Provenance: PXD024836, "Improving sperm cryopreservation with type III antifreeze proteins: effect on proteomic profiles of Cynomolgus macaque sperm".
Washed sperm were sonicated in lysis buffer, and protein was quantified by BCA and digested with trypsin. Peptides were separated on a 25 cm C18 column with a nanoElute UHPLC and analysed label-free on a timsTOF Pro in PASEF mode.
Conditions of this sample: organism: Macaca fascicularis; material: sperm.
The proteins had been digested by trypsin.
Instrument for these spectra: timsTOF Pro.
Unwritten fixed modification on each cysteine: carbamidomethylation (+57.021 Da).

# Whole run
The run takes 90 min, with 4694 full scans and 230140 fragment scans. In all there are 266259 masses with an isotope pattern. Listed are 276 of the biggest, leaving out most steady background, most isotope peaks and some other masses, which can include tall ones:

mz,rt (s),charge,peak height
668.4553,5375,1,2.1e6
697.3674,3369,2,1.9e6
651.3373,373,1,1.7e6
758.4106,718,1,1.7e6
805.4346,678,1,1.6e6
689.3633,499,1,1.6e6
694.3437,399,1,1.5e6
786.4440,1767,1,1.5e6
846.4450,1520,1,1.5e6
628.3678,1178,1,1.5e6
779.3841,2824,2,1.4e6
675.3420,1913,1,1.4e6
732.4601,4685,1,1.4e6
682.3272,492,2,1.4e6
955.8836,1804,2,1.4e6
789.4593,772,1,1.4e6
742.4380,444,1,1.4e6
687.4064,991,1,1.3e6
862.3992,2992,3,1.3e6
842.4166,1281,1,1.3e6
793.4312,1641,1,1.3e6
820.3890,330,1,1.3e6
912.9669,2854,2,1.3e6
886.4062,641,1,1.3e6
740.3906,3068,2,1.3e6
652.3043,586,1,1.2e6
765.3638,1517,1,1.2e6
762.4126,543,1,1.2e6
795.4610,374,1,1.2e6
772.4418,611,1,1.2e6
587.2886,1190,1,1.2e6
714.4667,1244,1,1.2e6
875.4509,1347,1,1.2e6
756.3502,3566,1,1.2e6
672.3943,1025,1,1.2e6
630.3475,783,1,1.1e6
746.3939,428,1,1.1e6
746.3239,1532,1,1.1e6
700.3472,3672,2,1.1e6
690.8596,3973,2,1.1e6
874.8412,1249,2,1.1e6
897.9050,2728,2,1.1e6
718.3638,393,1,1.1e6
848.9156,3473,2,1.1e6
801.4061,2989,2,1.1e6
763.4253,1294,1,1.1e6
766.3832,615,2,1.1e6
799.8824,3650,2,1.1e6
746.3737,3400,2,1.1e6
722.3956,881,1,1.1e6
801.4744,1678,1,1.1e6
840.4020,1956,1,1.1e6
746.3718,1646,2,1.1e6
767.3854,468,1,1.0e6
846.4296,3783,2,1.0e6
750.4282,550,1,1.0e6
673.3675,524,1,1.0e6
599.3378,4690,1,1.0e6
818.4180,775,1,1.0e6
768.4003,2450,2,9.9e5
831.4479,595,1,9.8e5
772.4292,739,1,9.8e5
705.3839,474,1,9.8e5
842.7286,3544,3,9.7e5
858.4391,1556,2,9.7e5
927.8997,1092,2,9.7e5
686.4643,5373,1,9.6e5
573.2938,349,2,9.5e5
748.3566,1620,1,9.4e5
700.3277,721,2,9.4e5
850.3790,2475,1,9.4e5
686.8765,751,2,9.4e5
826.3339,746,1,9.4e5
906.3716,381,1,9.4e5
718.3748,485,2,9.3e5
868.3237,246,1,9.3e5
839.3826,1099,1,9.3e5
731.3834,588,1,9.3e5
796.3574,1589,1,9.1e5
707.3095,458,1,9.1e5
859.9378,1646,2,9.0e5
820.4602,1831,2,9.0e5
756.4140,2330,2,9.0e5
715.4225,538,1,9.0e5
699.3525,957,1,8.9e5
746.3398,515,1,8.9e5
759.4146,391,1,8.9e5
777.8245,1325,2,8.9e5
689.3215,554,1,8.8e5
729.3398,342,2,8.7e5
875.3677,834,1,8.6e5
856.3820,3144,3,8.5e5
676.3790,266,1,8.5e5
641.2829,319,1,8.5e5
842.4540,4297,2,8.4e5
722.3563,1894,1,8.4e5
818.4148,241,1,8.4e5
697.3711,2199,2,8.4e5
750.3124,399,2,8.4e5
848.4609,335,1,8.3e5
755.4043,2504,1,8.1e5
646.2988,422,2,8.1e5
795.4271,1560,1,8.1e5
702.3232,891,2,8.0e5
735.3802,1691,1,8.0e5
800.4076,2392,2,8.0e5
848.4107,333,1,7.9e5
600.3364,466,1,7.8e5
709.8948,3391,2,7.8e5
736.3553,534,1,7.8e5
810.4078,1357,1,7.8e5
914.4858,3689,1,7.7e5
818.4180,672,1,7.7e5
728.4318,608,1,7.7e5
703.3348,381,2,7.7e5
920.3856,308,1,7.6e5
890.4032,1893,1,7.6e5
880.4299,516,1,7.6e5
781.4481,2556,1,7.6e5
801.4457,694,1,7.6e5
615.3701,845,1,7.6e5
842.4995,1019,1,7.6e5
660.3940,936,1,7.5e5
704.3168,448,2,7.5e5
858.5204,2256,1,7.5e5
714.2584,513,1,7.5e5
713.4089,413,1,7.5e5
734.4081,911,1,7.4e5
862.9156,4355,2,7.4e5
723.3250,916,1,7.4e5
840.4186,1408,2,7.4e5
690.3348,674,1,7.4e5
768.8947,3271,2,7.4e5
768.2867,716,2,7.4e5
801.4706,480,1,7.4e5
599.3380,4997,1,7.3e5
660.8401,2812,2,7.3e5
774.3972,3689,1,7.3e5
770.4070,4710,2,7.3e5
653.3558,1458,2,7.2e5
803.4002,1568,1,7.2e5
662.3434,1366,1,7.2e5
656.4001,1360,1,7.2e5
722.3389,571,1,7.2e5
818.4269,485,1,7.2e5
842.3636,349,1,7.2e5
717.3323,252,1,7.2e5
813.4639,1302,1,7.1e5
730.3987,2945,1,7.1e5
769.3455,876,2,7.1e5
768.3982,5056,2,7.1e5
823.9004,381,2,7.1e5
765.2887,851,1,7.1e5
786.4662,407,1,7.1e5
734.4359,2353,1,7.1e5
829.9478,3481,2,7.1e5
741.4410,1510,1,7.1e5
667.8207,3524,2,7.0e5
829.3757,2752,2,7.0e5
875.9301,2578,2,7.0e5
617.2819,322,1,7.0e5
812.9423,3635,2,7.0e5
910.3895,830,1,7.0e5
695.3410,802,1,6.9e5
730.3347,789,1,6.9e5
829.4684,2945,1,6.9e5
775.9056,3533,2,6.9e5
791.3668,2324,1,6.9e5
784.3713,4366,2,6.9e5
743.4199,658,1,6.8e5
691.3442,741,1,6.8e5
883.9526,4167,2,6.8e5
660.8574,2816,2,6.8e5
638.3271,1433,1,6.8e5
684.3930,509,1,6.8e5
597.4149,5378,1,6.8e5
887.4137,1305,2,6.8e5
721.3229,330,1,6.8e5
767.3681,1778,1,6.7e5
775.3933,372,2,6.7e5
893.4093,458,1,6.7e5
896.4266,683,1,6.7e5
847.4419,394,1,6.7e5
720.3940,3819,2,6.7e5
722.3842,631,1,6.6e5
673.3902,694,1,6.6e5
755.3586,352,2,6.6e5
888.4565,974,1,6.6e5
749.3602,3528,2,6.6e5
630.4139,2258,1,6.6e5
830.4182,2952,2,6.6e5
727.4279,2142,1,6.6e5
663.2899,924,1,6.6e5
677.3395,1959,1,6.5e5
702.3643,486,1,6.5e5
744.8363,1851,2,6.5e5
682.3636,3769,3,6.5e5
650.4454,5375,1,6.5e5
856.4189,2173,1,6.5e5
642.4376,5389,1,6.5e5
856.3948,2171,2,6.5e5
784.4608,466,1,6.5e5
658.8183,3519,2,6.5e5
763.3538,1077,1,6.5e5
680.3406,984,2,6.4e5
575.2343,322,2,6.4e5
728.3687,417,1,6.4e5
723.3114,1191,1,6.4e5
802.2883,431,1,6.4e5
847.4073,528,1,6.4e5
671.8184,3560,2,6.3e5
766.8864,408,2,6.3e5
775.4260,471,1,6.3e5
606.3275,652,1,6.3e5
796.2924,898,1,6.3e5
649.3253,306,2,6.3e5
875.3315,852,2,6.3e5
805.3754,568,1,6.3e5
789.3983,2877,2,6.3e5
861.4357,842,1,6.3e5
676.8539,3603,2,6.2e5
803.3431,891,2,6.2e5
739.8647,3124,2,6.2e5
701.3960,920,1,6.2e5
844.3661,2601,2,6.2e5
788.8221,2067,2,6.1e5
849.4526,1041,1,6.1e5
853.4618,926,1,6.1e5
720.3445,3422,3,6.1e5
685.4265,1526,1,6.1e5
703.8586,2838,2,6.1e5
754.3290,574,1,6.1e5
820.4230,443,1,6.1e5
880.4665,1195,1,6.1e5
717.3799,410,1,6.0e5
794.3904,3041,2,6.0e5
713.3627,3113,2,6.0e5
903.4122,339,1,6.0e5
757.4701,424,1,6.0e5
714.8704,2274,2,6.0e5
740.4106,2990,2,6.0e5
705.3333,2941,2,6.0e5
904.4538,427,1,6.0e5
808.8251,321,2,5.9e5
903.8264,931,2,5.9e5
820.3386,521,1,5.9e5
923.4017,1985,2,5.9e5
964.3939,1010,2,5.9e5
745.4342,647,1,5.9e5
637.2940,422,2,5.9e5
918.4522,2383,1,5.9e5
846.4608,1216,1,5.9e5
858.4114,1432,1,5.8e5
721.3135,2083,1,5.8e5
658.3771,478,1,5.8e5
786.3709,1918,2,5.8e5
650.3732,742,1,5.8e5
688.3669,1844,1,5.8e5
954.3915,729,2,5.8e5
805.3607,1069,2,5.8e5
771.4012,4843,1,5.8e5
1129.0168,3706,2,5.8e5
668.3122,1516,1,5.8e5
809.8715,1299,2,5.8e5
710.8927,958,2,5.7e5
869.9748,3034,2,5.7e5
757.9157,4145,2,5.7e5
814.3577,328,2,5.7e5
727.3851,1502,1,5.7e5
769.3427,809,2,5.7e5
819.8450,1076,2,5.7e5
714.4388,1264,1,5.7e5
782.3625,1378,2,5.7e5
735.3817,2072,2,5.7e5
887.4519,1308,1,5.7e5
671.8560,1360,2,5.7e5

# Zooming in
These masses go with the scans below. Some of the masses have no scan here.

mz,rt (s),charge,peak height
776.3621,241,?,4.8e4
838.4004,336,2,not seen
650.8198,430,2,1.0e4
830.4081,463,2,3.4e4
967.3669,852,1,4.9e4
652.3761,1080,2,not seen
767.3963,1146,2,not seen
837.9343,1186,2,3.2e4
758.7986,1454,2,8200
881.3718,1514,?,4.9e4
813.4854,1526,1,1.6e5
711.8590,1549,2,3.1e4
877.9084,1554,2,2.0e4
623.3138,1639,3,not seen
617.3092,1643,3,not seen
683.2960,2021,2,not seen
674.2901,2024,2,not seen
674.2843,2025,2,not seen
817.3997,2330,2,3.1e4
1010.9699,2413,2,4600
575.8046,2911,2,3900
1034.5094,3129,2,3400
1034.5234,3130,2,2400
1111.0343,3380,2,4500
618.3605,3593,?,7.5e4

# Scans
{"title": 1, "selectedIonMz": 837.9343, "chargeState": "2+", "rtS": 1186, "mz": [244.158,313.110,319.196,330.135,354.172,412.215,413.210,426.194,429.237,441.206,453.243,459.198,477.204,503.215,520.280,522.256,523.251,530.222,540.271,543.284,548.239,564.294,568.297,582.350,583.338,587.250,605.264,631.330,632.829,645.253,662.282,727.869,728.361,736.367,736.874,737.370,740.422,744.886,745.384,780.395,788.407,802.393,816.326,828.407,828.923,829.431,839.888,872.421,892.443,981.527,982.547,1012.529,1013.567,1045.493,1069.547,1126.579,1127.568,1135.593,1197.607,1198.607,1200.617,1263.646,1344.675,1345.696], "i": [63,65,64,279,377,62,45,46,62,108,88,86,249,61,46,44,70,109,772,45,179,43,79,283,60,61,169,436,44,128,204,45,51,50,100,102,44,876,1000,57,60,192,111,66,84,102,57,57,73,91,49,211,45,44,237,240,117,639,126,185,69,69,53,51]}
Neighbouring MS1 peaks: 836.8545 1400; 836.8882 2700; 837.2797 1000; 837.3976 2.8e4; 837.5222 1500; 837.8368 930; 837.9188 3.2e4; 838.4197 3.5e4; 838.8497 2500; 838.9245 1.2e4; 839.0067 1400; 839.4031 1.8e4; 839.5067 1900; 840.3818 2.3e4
Proposed peptide: VSPQQPGPSGSAPQLPK [0.90]
Identified fragments: 354.172 (int(PQQ)), 412.215 (b(4)), 441.206 (int(SPQQ)), 522.256 (b(5)-H2O), 523.251 (b(5)-NH3), 540.271 (b(5)), 568.297 (y(12)++), 582.350 (y(5)), 736.367 (y(15)-NH3++), 740.422 (y(7)), 744.886 (y(15)++), 745.384 (y(15)++ isotope), 788.407 (y(16)++), 828.923 (prec-H2O++), 829.431 (prec-NH3++), 981.527 (y(10)), 1135.593 (y(12)), 1263.646 (y(13))

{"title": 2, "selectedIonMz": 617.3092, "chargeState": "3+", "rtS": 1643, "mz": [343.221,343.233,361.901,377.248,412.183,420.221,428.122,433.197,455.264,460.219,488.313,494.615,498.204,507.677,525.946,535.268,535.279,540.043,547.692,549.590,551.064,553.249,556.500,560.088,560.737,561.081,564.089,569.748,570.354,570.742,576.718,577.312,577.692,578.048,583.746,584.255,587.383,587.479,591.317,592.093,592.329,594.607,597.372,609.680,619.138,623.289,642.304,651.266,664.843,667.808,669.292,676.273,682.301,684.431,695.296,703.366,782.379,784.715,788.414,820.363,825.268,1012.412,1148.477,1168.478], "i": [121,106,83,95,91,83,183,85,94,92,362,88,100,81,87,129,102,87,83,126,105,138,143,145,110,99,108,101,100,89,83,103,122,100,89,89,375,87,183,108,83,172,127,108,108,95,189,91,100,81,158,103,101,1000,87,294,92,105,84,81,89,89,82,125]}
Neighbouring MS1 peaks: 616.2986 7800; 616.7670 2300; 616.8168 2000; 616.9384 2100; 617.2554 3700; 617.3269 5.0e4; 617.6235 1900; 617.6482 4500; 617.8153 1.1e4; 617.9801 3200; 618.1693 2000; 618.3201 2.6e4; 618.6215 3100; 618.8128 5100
Proposed peptide: [Glu->pyro-Glu]-EYGLSHICSHPVLVTR [0.40]
Identified fragments: 488.313 (y(4)), 498.204 (int(SHIC)), 525.946 (y(14)+++), 570.354 (y(5)-NH3), 583.746 (b(10)++), 587.383 (y(5)), 591.317 (y(10)++), 669.292 (b(6)), 684.431 (y(6)), 703.366 (y(12)++), 782.379 (b(7)), 788.414 (y(14)++), 1148.477 (b(10)-H2O)

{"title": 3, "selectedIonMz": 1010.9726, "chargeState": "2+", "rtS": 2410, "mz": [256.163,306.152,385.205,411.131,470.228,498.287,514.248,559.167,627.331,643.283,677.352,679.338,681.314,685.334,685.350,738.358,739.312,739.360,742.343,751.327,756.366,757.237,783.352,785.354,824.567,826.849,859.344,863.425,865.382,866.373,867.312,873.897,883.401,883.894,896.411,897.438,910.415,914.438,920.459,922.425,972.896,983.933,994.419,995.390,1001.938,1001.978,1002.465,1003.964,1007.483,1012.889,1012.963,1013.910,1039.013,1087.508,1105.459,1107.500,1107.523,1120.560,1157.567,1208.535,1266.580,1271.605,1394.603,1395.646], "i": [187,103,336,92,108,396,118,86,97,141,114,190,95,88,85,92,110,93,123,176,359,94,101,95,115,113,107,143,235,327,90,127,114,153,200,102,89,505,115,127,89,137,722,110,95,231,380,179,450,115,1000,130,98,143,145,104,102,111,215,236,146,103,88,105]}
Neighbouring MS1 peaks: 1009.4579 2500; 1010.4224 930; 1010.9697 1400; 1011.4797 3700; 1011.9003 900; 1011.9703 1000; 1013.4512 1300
Proposed peptide: LAALEEEGTLENADSTAMR [0.99]
Identified fragments: 256.163 (b(3)), 306.152 (y(2)), 385.205 (int(AALE)), 498.287 (b(5)), 627.331 (b(6)), 738.358 (b(7)-H2O), 751.327 (y(7)), 756.366 (b(7)), 826.849 (y(15)++), 865.382 (y(8)), 883.401 (y(16)++), 896.411 (b(9)-H2O), 910.415 (y(17)-NH3++), 914.438 (b(9)), 994.419 (y(9)), 1001.978 (prec-H2O++), 1002.465 (prec-NH3++), 1107.500 (y(10)), 1208.535 (y(11)), 1394.603 (y(13))

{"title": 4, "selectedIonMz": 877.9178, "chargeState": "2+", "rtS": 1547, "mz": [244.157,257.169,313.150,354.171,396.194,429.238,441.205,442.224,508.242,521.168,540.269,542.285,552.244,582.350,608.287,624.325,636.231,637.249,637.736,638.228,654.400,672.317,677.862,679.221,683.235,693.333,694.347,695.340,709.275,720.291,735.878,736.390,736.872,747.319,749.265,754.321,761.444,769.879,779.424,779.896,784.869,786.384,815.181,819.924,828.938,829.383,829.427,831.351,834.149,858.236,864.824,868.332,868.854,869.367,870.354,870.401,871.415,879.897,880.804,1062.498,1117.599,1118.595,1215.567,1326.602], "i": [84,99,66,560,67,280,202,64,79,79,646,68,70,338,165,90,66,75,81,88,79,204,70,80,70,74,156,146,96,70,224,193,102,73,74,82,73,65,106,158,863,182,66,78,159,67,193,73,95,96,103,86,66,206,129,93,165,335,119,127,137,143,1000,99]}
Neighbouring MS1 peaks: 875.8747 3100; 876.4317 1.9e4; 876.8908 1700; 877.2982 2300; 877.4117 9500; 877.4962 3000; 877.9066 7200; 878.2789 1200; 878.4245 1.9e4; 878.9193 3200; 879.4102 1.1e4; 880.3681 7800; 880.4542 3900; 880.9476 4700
Compared with scan 1, this peptide measures about 79.97 Da heavier. Recurring here: that scan's b(5) and y(5). Shifted by that mass, divided by the ion's charge: scan 1's y(12) to 1215.567, y(12)++ to 608.287, y(15)++ to 784.869.
Proposed peptide: VSPQQPGPSGS[Phospho]APQLPK [0.60]; VSPQQPGPS[Phospho]GSAPQLPK [0.20]
Too few site-determining ions to place the modification firmly.
Identified fragments (best match): 313.150 (int(SPQ)), 354.171 (int(PQQ)), 441.205 (int(SPQQ)), 540.269 (b(5)), 582.350 (y(5)), 608.287 (y(12)++), 672.317 (y(13)++), 694.347 (b(7)), 735.878 (y(15)-H3PO4++), 784.869 (y(15)++), 828.938 (prec-H3PO4++), 1117.599 (y(12)-H3PO4), 1118.595 (y(12)-H3PO4 isotope), 1215.567 (y(12)), 1326.602 (y(13)-NH3)

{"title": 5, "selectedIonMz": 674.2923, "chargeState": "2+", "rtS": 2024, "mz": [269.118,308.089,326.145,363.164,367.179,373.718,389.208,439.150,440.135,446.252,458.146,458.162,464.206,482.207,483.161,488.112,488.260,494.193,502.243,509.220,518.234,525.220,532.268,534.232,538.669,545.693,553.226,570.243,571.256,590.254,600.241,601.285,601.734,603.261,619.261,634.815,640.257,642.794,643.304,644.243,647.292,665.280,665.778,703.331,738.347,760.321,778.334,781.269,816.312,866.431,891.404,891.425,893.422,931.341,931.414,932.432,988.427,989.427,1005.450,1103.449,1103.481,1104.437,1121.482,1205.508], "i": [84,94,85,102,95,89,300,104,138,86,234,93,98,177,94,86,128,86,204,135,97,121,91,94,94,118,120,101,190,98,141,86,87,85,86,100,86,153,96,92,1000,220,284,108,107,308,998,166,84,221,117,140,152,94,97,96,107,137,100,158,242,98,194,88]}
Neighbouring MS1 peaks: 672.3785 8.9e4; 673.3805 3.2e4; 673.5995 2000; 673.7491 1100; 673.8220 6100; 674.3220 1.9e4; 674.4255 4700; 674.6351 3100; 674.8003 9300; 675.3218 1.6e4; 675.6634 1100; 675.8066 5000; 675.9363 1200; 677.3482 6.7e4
Proposed peptide: GST[Dehydrated]DNLMDDIER [0.40]; GS[Dehydrated]TDNLMDDIER [0.30]; GSTD[Dehydrated]NLMDDIER [0.20]
Too few site-determining ions to place the modification firmly.
Identified fragments (best match): 439.150 (b(5)-H2O), 440.135 (b(5)-NH3), 532.268 (y(4)), 553.226 (b(6)-NH3), 570.243 (b(6)), 647.292 (y(5)), 665.280 (prec-H2O++), 665.778 (prec-NH3++), 760.321 (y(6)-H2O), 778.334 (y(6)), 816.312 (b(8)), 891.425 (y(7)), 931.341 (b(9)), 988.427 (y(8)-NH3), 1005.450 (y(8)), 1103.481 (y(9)-NH3)

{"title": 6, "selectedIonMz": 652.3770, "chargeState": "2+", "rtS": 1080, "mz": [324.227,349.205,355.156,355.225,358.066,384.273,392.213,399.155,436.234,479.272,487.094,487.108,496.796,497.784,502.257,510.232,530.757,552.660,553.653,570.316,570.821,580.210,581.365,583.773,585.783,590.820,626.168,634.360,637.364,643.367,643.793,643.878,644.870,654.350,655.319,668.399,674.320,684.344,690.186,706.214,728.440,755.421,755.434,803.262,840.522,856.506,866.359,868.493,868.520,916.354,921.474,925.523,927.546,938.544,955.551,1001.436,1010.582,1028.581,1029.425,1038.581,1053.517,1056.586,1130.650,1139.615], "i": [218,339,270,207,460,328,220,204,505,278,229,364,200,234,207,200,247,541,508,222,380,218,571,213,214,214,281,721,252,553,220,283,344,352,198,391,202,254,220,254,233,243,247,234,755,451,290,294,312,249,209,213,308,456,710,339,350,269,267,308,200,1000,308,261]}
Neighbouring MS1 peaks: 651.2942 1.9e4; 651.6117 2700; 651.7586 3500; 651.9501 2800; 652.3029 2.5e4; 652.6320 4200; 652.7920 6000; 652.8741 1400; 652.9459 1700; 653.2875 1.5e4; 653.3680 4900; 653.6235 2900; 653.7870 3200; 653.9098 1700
Proposed peptide: LLRPTSSISTTK [0.99]
Identified fragments: 349.205 (y(3)), 436.234 (y(4)), 570.316 (b(11)-H2O++), 570.821 (b(11)-NH3++), 581.365 (b(5)), 643.367 (prec-H2O++), 668.399 (b(6)), 755.434 (b(7)), 840.522 (a(8)), 868.520 (b(8)), 921.474 (y(9)), 927.546 (a(9)), 955.551 (b(9)), 1038.581 (b(10)-H2O), 1056.586 (b(10)), 1139.615 (b(11)-H2O)

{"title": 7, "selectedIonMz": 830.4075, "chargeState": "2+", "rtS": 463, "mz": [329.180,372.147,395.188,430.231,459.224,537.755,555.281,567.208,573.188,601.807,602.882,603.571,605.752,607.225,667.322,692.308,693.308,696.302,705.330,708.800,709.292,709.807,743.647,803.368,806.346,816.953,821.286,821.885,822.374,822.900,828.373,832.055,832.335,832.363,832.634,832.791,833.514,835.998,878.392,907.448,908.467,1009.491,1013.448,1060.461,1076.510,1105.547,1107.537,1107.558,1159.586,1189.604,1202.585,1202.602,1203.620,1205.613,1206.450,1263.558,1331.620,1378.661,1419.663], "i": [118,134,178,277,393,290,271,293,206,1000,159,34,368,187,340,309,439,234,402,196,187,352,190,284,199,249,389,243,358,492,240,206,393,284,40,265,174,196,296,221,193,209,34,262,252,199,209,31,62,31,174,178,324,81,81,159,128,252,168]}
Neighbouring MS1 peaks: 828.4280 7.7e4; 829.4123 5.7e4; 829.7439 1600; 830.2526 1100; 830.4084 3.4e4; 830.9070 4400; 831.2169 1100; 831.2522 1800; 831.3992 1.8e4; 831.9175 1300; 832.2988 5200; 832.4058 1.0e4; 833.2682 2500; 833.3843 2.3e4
Proposed peptide: ITNEPPTGMHANLHK [0.90]
Identified fragments: 329.180 (b(3)), 555.281 (b(5)), 601.807 (y(11)++), 821.885 (prec-NH3++), 907.448 (y(8)), 1105.547 (y(10)), 1202.602 (y(11)), 1263.558 (b(12)), 1331.620 (y(12))

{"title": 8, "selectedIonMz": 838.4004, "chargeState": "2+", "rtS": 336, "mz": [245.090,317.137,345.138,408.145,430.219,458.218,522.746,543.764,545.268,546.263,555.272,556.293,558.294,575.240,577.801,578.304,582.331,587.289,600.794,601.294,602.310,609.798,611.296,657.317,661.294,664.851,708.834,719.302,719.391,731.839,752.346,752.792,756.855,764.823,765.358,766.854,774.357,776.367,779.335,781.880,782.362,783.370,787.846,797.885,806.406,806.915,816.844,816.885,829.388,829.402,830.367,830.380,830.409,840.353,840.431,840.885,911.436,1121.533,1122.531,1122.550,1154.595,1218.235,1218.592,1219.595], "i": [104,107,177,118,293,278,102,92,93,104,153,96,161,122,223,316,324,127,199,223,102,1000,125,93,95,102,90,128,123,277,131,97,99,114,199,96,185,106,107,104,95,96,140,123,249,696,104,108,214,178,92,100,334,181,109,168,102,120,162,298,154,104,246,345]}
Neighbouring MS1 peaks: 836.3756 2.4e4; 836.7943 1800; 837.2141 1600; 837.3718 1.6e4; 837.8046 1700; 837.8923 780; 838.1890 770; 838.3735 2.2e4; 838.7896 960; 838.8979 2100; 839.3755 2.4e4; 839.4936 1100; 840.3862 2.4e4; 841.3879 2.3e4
Against scan 7, this peptide measures about 15.99 Da heavier. Recurring here: scan 7's b(5). Shifted by that mass, divided by the ion's charge: scan 7's y(10) to 1121.533, y(11) to 1218.592, y(11)++ to 609.798.
Proposed peptide: ITNEPPTGM[Oxidation]HANLHK [0.90]
Identified fragments: 345.138 (int(TNE)), 458.218 (b(4)), 555.272 (b(5)), 577.801 (y(11)-CH4SO++), 578.304 (y(11)-CH4SO++ isotope), 582.331 (y(5)), 600.794 (y(11)-H2O++), 601.294 (y(11)-NH3++), 609.798 (y(11)++), 719.391 (y(6)), 756.855 (b(14)-NH3++), 765.358 (b(14)++), 781.880 (y(14)++), 806.406 (prec-CH4SO++), 829.402 (prec-H2O++), 1121.533 (y(10)), 1122.531 (y(10) isotope), 1154.595 (y(11)-CH4SO), 1218.592 (y(11)), 1219.595 (y(11) isotope)

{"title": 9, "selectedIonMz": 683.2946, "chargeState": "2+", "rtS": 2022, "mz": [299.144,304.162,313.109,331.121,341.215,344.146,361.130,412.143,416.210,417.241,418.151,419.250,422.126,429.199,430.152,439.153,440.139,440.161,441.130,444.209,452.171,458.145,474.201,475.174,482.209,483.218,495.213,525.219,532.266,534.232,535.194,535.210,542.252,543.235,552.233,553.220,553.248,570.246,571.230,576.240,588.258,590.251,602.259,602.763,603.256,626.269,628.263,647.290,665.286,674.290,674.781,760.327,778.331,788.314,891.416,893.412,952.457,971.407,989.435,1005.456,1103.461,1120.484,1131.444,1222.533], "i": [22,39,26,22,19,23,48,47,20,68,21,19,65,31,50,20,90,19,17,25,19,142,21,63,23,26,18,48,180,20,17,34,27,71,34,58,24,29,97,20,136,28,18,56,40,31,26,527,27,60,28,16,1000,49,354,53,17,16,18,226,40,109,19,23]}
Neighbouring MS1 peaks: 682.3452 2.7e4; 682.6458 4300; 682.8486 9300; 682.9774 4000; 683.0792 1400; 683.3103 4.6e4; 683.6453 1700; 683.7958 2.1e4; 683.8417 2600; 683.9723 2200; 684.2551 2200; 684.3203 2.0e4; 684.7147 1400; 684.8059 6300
Proposed peptide: GSTDNLMDDIER [0.99]
Identified fragments: 304.162 (y(2)), 313.109 (int(TDN-H2O)), 331.121 (int(TDN)), 361.130 (b(4)), 417.241 (y(3)), 418.151 (int(STDN)), 458.145 (b(5)-NH3), 475.174 (b(5)), 532.266 (y(4)), 552.233 (y(9)-NH3++), 570.246 (b(6)-H2O), 571.230 (b(6)-NH3), 588.258 (b(6)), 602.259 (y(10)-H2O++), 602.763 (y(10)-NH3++), 647.290 (y(5)), 674.290 (prec-H2O++), 674.781 (prec-NH3++), 760.327 (y(6)-H2O), 778.331 (y(6)), 891.416 (y(7)), 1005.456 (y(8)), 1103.461 (y(9)-NH3), 1120.484 (y(9))

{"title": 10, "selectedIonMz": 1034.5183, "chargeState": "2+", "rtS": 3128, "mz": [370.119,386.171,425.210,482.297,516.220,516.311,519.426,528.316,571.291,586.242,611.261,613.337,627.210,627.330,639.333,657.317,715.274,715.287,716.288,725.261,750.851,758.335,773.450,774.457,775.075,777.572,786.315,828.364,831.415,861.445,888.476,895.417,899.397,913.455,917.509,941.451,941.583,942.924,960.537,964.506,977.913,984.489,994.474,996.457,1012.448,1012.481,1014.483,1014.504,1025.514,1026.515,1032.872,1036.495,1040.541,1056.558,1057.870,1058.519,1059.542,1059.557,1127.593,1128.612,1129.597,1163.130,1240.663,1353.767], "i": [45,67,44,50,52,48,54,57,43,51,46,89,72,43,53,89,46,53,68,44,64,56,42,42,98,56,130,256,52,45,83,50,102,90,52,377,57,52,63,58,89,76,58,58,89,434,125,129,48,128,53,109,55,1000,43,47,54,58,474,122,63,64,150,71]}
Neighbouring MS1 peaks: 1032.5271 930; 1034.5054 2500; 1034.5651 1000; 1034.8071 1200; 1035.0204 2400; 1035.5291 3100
Proposed peptide: AQEQEELLAPADGTVELVR [0.90]
Identified fragments: 516.311 (y(4)), 586.242 (b(5)), 715.287 (b(6)), 773.450 (y(7)), 774.457 (y(7) isotope), 828.364 (b(7)), 861.445 (y(16)-H2O++), 888.476 (y(8)), 913.455 (a(8)), 941.451 (b(8)), 984.489 (a(9)), 994.474 (b(9)-H2O), 1012.481 (b(9)), 1025.514 (prec-H2O++), 1056.558 (y(10)), 1127.593 (y(11)), 1240.663 (y(12)), 1353.767 (y(13))

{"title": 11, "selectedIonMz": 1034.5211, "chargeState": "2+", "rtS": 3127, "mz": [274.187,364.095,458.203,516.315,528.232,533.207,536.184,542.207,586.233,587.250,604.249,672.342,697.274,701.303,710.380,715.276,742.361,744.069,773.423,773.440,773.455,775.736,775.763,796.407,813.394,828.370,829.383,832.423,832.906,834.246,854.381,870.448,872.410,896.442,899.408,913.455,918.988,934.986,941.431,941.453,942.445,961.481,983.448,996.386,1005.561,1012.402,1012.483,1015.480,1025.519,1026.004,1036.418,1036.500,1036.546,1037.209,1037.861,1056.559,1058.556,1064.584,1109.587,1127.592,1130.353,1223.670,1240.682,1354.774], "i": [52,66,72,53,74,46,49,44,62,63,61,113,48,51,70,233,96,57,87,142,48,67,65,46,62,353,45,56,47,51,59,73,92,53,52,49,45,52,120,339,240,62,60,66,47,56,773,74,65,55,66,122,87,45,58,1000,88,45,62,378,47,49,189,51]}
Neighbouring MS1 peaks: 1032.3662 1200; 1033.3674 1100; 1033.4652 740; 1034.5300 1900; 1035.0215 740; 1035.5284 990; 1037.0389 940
The same precursor as scan 10 and at about the same time. Recurring here: that scan's b(7), b(8), b(9), y(4), y(7), y(10), y(11) and y(12).
Proposed peptide: AQEQEELLAPADGTVELVR [0.99]
Identified fragments: 274.187 (y(2)), 516.315 (y(4)), 586.233 (b(5)), 697.274 (b(6)-H2O), 715.276 (b(6)), 773.455 (y(7)), 828.370 (b(7)), 870.448 (y(16)++), 913.455 (a(8)), 934.986 (y(17)++), 941.453 (b(8)), 1012.483 (b(9)), 1025.519 (prec-H2O++), 1026.004 (prec-NH3++), 1056.559 (y(10)), 1109.587 (y(11)-H2O), 1127.592 (y(11)), 1223.670 (y(12)-NH3), 1240.682 (y(12))

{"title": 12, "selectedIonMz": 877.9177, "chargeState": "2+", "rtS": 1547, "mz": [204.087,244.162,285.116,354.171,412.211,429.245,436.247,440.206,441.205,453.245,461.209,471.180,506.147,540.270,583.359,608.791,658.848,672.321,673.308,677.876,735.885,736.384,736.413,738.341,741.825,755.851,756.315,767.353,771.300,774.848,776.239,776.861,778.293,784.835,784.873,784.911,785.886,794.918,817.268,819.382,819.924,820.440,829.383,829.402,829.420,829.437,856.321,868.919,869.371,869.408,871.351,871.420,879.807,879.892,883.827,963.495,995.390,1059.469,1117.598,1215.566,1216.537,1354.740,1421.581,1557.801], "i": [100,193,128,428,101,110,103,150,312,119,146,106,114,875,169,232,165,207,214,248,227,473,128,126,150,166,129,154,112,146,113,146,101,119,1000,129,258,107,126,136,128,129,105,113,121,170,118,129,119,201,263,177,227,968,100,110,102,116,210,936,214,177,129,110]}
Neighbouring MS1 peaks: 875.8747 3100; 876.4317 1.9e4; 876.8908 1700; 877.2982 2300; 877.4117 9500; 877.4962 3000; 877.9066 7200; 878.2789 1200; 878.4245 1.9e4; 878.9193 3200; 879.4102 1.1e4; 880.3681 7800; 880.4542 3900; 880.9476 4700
Proposed peptide: VSPQQPGPSGS[Phospho]APQLPK [0.35]; VSPQQPGPS[Phospho]GSAPQLPK [0.20]
Too few site-determining ions to place the modification firmly.
Identified fragments (best match): 244.162 (y(2)), 354.171 (int(PQQ)), 412.211 (b(4)), 441.205 (int(SPQQ)), 540.270 (b(5)), 672.321 (y(13)++), 735.885 (y(15)-H3PO4++), 784.873 (y(15)++), 819.382 (y(16)-H2O++), 868.919 (prec-H2O++), 869.408 (prec-NH3++), 1117.598 (y(12)-H3PO4), 1215.566 (y(12)), 1557.801 (y(16)-H3PO4)

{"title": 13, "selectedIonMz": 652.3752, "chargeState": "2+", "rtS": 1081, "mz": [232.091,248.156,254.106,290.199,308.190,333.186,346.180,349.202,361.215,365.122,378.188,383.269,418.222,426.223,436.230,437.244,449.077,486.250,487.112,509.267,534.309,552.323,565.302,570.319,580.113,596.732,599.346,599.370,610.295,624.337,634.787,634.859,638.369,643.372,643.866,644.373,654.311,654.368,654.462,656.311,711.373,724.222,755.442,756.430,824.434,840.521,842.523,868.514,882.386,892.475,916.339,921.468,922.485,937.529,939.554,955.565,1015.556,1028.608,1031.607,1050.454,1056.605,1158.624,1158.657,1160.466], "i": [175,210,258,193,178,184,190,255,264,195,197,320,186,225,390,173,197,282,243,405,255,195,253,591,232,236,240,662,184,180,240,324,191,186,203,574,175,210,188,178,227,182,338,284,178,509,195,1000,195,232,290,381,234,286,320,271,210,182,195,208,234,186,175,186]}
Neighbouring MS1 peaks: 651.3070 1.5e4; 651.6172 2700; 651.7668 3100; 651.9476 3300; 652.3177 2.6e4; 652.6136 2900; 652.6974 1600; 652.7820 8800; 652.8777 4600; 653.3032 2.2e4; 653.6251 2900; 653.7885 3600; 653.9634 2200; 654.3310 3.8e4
The same precursor as scan 6 and at about the same time. Shared peaks include scan 6's b(7), b(8), b(9), b(10) and y(3).
Proposed peptide: LLRPTSSISTTK [0.55]
Identified fragments: 248.156 (y(2)), 349.202 (y(3)), 418.222 (y(4)-H2O), 570.319 (b(11)-H2O++), 643.372 (prec-H2O++), 643.866 (prec-NH3++), 755.442 (b(7)), 824.434 (y(8)), 868.514 (b(8)), 937.529 (b(9)-H2O), 955.565 (b(9)), 1028.608 (a(10)), 1056.605 (b(10))

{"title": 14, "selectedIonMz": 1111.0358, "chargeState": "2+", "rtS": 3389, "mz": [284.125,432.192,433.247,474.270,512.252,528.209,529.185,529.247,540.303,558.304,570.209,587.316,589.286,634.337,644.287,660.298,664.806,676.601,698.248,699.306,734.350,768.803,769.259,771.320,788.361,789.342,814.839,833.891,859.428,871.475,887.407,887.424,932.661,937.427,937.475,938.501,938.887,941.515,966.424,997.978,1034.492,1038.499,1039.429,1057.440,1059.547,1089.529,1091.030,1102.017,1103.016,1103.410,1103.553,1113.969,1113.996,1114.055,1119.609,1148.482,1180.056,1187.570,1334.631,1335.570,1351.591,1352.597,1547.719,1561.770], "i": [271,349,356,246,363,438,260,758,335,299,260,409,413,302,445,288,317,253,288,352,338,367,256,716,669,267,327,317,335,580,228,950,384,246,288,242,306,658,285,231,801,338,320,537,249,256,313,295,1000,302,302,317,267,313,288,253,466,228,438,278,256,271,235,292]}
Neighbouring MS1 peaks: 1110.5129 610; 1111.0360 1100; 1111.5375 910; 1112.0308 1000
Proposed peptide: no confident match

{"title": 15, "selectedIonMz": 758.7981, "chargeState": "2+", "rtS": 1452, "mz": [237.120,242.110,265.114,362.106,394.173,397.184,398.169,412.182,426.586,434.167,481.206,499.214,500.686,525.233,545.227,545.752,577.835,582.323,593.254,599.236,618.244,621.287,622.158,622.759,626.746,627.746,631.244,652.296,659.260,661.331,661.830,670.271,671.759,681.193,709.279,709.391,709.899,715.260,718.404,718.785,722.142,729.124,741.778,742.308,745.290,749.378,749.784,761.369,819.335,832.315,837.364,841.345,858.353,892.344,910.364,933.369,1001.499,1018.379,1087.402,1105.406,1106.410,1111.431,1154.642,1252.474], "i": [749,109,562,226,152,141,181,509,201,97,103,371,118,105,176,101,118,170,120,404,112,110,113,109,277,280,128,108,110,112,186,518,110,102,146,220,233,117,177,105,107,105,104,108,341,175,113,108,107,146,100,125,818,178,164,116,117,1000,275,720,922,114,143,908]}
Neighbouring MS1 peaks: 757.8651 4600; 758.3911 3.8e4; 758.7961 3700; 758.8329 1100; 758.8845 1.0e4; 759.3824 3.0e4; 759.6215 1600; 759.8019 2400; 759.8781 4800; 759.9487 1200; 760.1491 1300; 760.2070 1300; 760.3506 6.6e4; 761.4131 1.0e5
Proposed peptide: not identified

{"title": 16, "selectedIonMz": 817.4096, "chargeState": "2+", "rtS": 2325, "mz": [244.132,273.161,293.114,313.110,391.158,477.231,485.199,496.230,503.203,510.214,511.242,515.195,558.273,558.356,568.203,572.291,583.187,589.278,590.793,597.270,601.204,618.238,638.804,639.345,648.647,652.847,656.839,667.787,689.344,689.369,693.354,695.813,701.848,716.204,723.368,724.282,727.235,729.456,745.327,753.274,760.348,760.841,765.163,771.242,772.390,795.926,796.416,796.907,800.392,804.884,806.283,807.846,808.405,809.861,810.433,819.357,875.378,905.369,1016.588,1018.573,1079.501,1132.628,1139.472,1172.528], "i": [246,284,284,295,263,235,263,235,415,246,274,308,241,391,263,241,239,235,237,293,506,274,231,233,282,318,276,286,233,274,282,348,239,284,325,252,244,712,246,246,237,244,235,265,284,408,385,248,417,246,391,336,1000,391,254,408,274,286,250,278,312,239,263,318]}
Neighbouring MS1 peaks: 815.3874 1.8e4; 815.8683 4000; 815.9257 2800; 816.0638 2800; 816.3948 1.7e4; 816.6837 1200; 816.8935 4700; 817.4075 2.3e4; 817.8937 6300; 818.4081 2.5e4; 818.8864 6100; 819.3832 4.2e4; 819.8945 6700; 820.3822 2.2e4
Proposed peptide: TNADTDGMVK[Carbamyl]ILGQK [0.25]; TNADTDGMVKILGQK[Carbamyl] [0.05]
Too few site-determining ions to place the modification firmly.
Identified fragments (best match): 485.199 (b(5)-H2O), 503.203 (b(5)), 558.356 (y(5)), 601.204 (b(6)-NH3), 618.238 (b(6)), 729.456 (y(6)), 806.283 (b(8)), 808.405 (prec-H2O++), 905.369 (b(9)), 1016.588 (y(9)), 1172.528 (b(11)-NH3)

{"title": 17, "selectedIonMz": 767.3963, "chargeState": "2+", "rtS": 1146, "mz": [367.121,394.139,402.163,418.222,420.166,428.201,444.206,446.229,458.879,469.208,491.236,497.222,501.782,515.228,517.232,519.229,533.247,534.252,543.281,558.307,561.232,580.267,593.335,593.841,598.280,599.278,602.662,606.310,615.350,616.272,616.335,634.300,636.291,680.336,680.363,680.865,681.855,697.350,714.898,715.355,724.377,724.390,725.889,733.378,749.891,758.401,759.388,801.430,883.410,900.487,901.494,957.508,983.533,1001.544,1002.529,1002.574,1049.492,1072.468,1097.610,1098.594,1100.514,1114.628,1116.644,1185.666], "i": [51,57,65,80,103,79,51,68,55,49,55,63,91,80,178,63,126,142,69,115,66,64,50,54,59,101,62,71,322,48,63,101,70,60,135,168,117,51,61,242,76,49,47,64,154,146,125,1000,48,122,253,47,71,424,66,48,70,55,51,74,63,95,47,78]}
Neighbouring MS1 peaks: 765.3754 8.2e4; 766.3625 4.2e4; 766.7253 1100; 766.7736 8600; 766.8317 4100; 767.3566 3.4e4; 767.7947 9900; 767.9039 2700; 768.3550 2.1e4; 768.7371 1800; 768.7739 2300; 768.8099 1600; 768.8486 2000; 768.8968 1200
Proposed peptide: SSSSALTVWGTGKPR [0.99]
Identified fragments: 402.163 (b(5)-H2O), 420.166 (b(5)), 533.247 (b(6)), 593.335 (y(11)++), 593.841 (y(11)++ isotope), 615.350 (y(6)), 634.300 (b(7)), 680.336 (b(14)++), 680.363 (y(13)++), 680.865 (y(13)++ isotope), 715.355 (b(8)-H2O), 733.378 (b(8)), 758.401 (prec-H2O++), 801.430 (y(7)), 900.487 (y(8)), 983.533 (y(9)-H2O), 1001.544 (y(9)), 1097.610 (y(10)-NH3), 1114.628 (y(10)), 1185.666 (y(11))

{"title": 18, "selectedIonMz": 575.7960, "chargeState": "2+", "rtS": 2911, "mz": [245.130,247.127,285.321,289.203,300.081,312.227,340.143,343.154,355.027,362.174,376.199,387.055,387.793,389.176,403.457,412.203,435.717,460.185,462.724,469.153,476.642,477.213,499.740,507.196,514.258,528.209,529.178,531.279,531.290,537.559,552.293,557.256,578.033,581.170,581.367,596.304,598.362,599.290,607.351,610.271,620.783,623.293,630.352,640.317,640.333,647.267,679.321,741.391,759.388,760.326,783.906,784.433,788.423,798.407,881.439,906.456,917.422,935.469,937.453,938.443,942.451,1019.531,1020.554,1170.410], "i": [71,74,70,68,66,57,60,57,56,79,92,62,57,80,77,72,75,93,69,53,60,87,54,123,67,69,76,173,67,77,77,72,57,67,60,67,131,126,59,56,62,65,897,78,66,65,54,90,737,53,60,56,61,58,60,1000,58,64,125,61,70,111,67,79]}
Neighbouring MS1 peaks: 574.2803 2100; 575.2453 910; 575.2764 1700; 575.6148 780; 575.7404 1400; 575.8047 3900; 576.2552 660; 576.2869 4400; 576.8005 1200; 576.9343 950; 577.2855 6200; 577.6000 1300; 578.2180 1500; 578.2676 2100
Proposed peptide: MLFEVQDLR [0.99]
Identified fragments: 245.130 (b(2)), 514.258 (y(4)-NH3), 531.290 (y(4)), 630.352 (y(5)), 741.391 (y(6)-H2O), 759.388 (y(6)), 906.456 (y(7)), 1019.531 (y(8))

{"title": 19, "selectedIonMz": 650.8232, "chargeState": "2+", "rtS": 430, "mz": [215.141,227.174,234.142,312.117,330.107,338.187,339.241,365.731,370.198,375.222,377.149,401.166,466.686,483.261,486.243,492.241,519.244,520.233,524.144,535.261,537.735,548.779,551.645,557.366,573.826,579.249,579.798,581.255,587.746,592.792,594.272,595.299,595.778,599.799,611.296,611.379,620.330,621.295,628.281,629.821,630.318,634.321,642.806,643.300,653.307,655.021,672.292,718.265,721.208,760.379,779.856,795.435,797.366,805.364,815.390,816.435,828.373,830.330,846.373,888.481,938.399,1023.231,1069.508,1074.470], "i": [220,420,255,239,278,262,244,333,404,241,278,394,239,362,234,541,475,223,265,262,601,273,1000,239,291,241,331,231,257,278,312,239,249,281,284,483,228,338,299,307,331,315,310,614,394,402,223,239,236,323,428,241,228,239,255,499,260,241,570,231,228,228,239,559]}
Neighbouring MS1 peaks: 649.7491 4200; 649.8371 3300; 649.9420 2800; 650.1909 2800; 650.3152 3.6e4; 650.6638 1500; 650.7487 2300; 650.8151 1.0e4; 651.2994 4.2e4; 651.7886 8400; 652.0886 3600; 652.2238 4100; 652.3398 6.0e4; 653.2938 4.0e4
Proposed peptide: LIVEHQESMSK [0.90]
Identified fragments: 227.174 (b(2)), 234.142 (y(2)), 537.735 (y(9)++), 581.255 (y(5)), 828.373 (y(7)-H2O), 846.373 (y(7)), 1074.470 (y(9))

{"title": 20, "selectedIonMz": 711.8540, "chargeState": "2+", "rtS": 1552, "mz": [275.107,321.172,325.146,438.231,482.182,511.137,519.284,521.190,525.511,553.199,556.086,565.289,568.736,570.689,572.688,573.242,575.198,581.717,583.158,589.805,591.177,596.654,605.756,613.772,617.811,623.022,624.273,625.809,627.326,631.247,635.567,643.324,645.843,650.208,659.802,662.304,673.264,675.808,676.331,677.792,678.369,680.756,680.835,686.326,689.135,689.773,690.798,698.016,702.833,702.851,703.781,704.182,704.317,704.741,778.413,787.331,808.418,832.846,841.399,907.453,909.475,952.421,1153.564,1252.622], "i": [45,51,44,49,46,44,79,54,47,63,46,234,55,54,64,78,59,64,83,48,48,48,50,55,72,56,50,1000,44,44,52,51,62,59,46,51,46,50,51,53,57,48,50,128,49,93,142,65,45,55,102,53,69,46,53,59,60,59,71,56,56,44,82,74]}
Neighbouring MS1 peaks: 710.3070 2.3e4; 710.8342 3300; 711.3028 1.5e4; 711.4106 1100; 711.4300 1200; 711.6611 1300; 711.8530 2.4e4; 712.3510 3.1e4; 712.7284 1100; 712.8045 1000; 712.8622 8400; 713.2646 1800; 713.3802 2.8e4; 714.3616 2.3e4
Proposed peptide: ATPGSTTEIPFSSK [0.90]
Identified fragments: 321.172 (y(3)), 565.289 (y(5)), 573.242 (int(PGSTTE)), 625.809 (y(12)++), 676.331 (y(13)++), 678.369 (y(6)), 702.851 (prec-H2O++), 1153.564 (y(11))

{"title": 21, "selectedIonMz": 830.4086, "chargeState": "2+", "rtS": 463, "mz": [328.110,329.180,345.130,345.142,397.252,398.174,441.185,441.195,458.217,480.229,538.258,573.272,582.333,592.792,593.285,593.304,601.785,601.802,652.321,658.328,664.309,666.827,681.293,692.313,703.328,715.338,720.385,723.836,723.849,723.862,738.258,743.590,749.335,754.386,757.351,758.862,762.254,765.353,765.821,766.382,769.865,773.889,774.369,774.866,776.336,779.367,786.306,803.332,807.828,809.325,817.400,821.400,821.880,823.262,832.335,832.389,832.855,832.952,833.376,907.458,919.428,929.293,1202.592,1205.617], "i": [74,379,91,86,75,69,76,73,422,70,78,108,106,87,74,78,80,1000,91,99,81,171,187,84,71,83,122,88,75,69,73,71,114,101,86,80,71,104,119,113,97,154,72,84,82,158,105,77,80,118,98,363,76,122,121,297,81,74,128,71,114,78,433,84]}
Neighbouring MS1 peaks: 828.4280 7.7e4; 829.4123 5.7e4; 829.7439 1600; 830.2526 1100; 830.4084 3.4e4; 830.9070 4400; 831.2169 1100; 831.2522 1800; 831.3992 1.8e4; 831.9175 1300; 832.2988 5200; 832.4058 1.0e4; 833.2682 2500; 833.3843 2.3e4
The same precursor as scan 7 and at about the same time. The peaks in common include that scan's b(3), y(8), y(11) and y(11)++.
Proposed peptide: ITNEPPTGMHANLHK [0.99]
Identified fragments: 329.180 (b(3)), 397.252 (y(3)), 441.195 (b(4)-NH3), 458.217 (b(4)), 538.258 (b(5)-NH3), 582.333 (y(5)), 592.792 (y(11)-H2O++), 593.304 (y(11)-NH3++), 601.802 (y(11)++), 652.321 (b(6)), 757.351 (b(14)++), 765.353 (y(14)-NH3++), 773.889 (y(14)++), 821.400 (prec-H2O++), 821.880 (prec-NH3++), 907.458 (y(8)), 1202.592 (y(11))

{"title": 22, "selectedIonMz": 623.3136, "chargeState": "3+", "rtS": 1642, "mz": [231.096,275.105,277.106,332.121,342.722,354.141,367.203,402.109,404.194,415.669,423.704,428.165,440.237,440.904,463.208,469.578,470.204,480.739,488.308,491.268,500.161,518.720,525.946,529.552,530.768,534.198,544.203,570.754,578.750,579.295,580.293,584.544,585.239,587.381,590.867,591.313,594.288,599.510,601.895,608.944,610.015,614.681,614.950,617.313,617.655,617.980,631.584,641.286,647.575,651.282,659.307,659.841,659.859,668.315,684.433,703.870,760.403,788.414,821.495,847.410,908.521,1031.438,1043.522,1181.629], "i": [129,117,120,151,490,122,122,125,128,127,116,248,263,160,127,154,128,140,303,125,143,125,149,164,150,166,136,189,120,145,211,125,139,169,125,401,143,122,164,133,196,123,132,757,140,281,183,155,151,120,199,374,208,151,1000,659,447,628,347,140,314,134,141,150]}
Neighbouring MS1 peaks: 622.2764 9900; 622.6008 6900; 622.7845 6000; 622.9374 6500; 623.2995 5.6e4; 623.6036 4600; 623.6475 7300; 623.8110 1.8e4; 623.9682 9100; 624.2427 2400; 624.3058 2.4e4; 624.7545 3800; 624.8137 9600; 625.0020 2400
Proposed peptide: EYGLSHICSHPVLVTR [0.99]
Identified fragments: 275.105 (b(2)-H2O), 332.121 (b(3)-H2O), 342.722 (y(6)++), 463.208 (b(4)), 488.308 (y(4)), 525.946 (y(14)+++), 587.381 (y(5)), 591.313 (y(10)++), 617.313 (prec-H2O+++), 641.286 (b(11)++), 659.859 (y(11)++), 684.433 (y(6)), 788.414 (y(14)++), 821.495 (y(7)), 847.410 (b(15)++), 908.521 (y(8)), 1181.629 (y(10))

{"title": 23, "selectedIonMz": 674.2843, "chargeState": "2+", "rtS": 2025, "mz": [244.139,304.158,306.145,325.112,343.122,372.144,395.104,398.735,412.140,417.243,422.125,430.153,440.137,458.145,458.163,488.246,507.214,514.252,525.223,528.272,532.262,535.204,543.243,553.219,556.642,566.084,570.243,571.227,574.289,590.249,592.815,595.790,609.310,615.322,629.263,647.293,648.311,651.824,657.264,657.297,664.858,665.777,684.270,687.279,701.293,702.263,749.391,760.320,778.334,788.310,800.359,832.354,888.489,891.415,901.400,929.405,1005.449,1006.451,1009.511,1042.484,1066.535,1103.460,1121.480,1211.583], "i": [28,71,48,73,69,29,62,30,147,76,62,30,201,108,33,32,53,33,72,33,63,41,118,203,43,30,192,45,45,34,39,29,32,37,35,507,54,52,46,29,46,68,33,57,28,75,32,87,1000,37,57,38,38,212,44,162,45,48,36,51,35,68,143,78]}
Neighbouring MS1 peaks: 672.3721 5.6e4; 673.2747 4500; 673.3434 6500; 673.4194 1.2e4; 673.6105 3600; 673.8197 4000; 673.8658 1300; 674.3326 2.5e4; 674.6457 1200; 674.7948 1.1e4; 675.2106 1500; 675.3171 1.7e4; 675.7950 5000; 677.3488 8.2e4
Proposed peptide: GST[Dehydrated]DNLMDDIER [0.45]; GS[Dehydrated]TDNLMDDIER [0.35]; GSTD[Dehydrated]NLMDDIER [0.05]
Too few site-determining ions to place the modification firmly.
Identified fragments (best match): 304.158 (y(2)), 325.112 (b(4)-H2O), 343.122 (b(4)), 417.243 (y(3)), 440.137 (b(5)-NH3), 514.252 (y(4)-H2O), 532.262 (y(4)), 553.219 (b(6)-NH3), 570.243 (b(6)), 647.293 (y(5)), 665.777 (prec-NH3++), 684.270 (b(7)-NH3), 701.293 (b(7)), 760.320 (y(6)-H2O), 778.334 (y(6)), 891.415 (y(7)), 1005.449 (y(8)), 1006.451 (y(8) isotope), 1103.460 (y(9)-NH3)

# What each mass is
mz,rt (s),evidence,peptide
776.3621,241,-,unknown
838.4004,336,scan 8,ITNEPPTGM[Oxidation]HANLHK
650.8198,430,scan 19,LIVEHQESMSK
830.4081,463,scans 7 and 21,ITNEPPTGMHANLHK
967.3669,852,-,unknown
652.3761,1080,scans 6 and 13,LLRPTSSISTTK
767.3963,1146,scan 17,SSSSALTVWGTGKPR
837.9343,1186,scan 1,VSPQQPGPSGSAPQLPK
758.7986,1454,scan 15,unknown
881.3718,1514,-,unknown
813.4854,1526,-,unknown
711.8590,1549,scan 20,ATPGSTTEIPFSSK
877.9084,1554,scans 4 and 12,VSPQQPGPSGS[Phospho]APQLPK (uncertain)
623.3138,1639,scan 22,EYGLSHICSHPVLVTR
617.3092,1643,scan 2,[Glu->pyro-Glu]-EYGLSHICSHPVLVTR (only a guess)
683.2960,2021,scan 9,GSTDNLMDDIER
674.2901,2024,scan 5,GST[Dehydrated]DNLMDDIER (site uncertain)
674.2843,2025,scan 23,GST[Dehydrated]DNLMDDIER (site uncertain)
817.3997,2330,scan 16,TNADTDGMVK[Carbamyl]ILGQK (only a guess)
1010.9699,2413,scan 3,LAALEEEGTLENADSTAMR
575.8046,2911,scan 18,MLFEVQDLR
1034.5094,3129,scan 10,AQEQEELLAPADGTVELVR
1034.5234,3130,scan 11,AQEQEELLAPADGTVELVR
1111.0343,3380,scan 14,unknown
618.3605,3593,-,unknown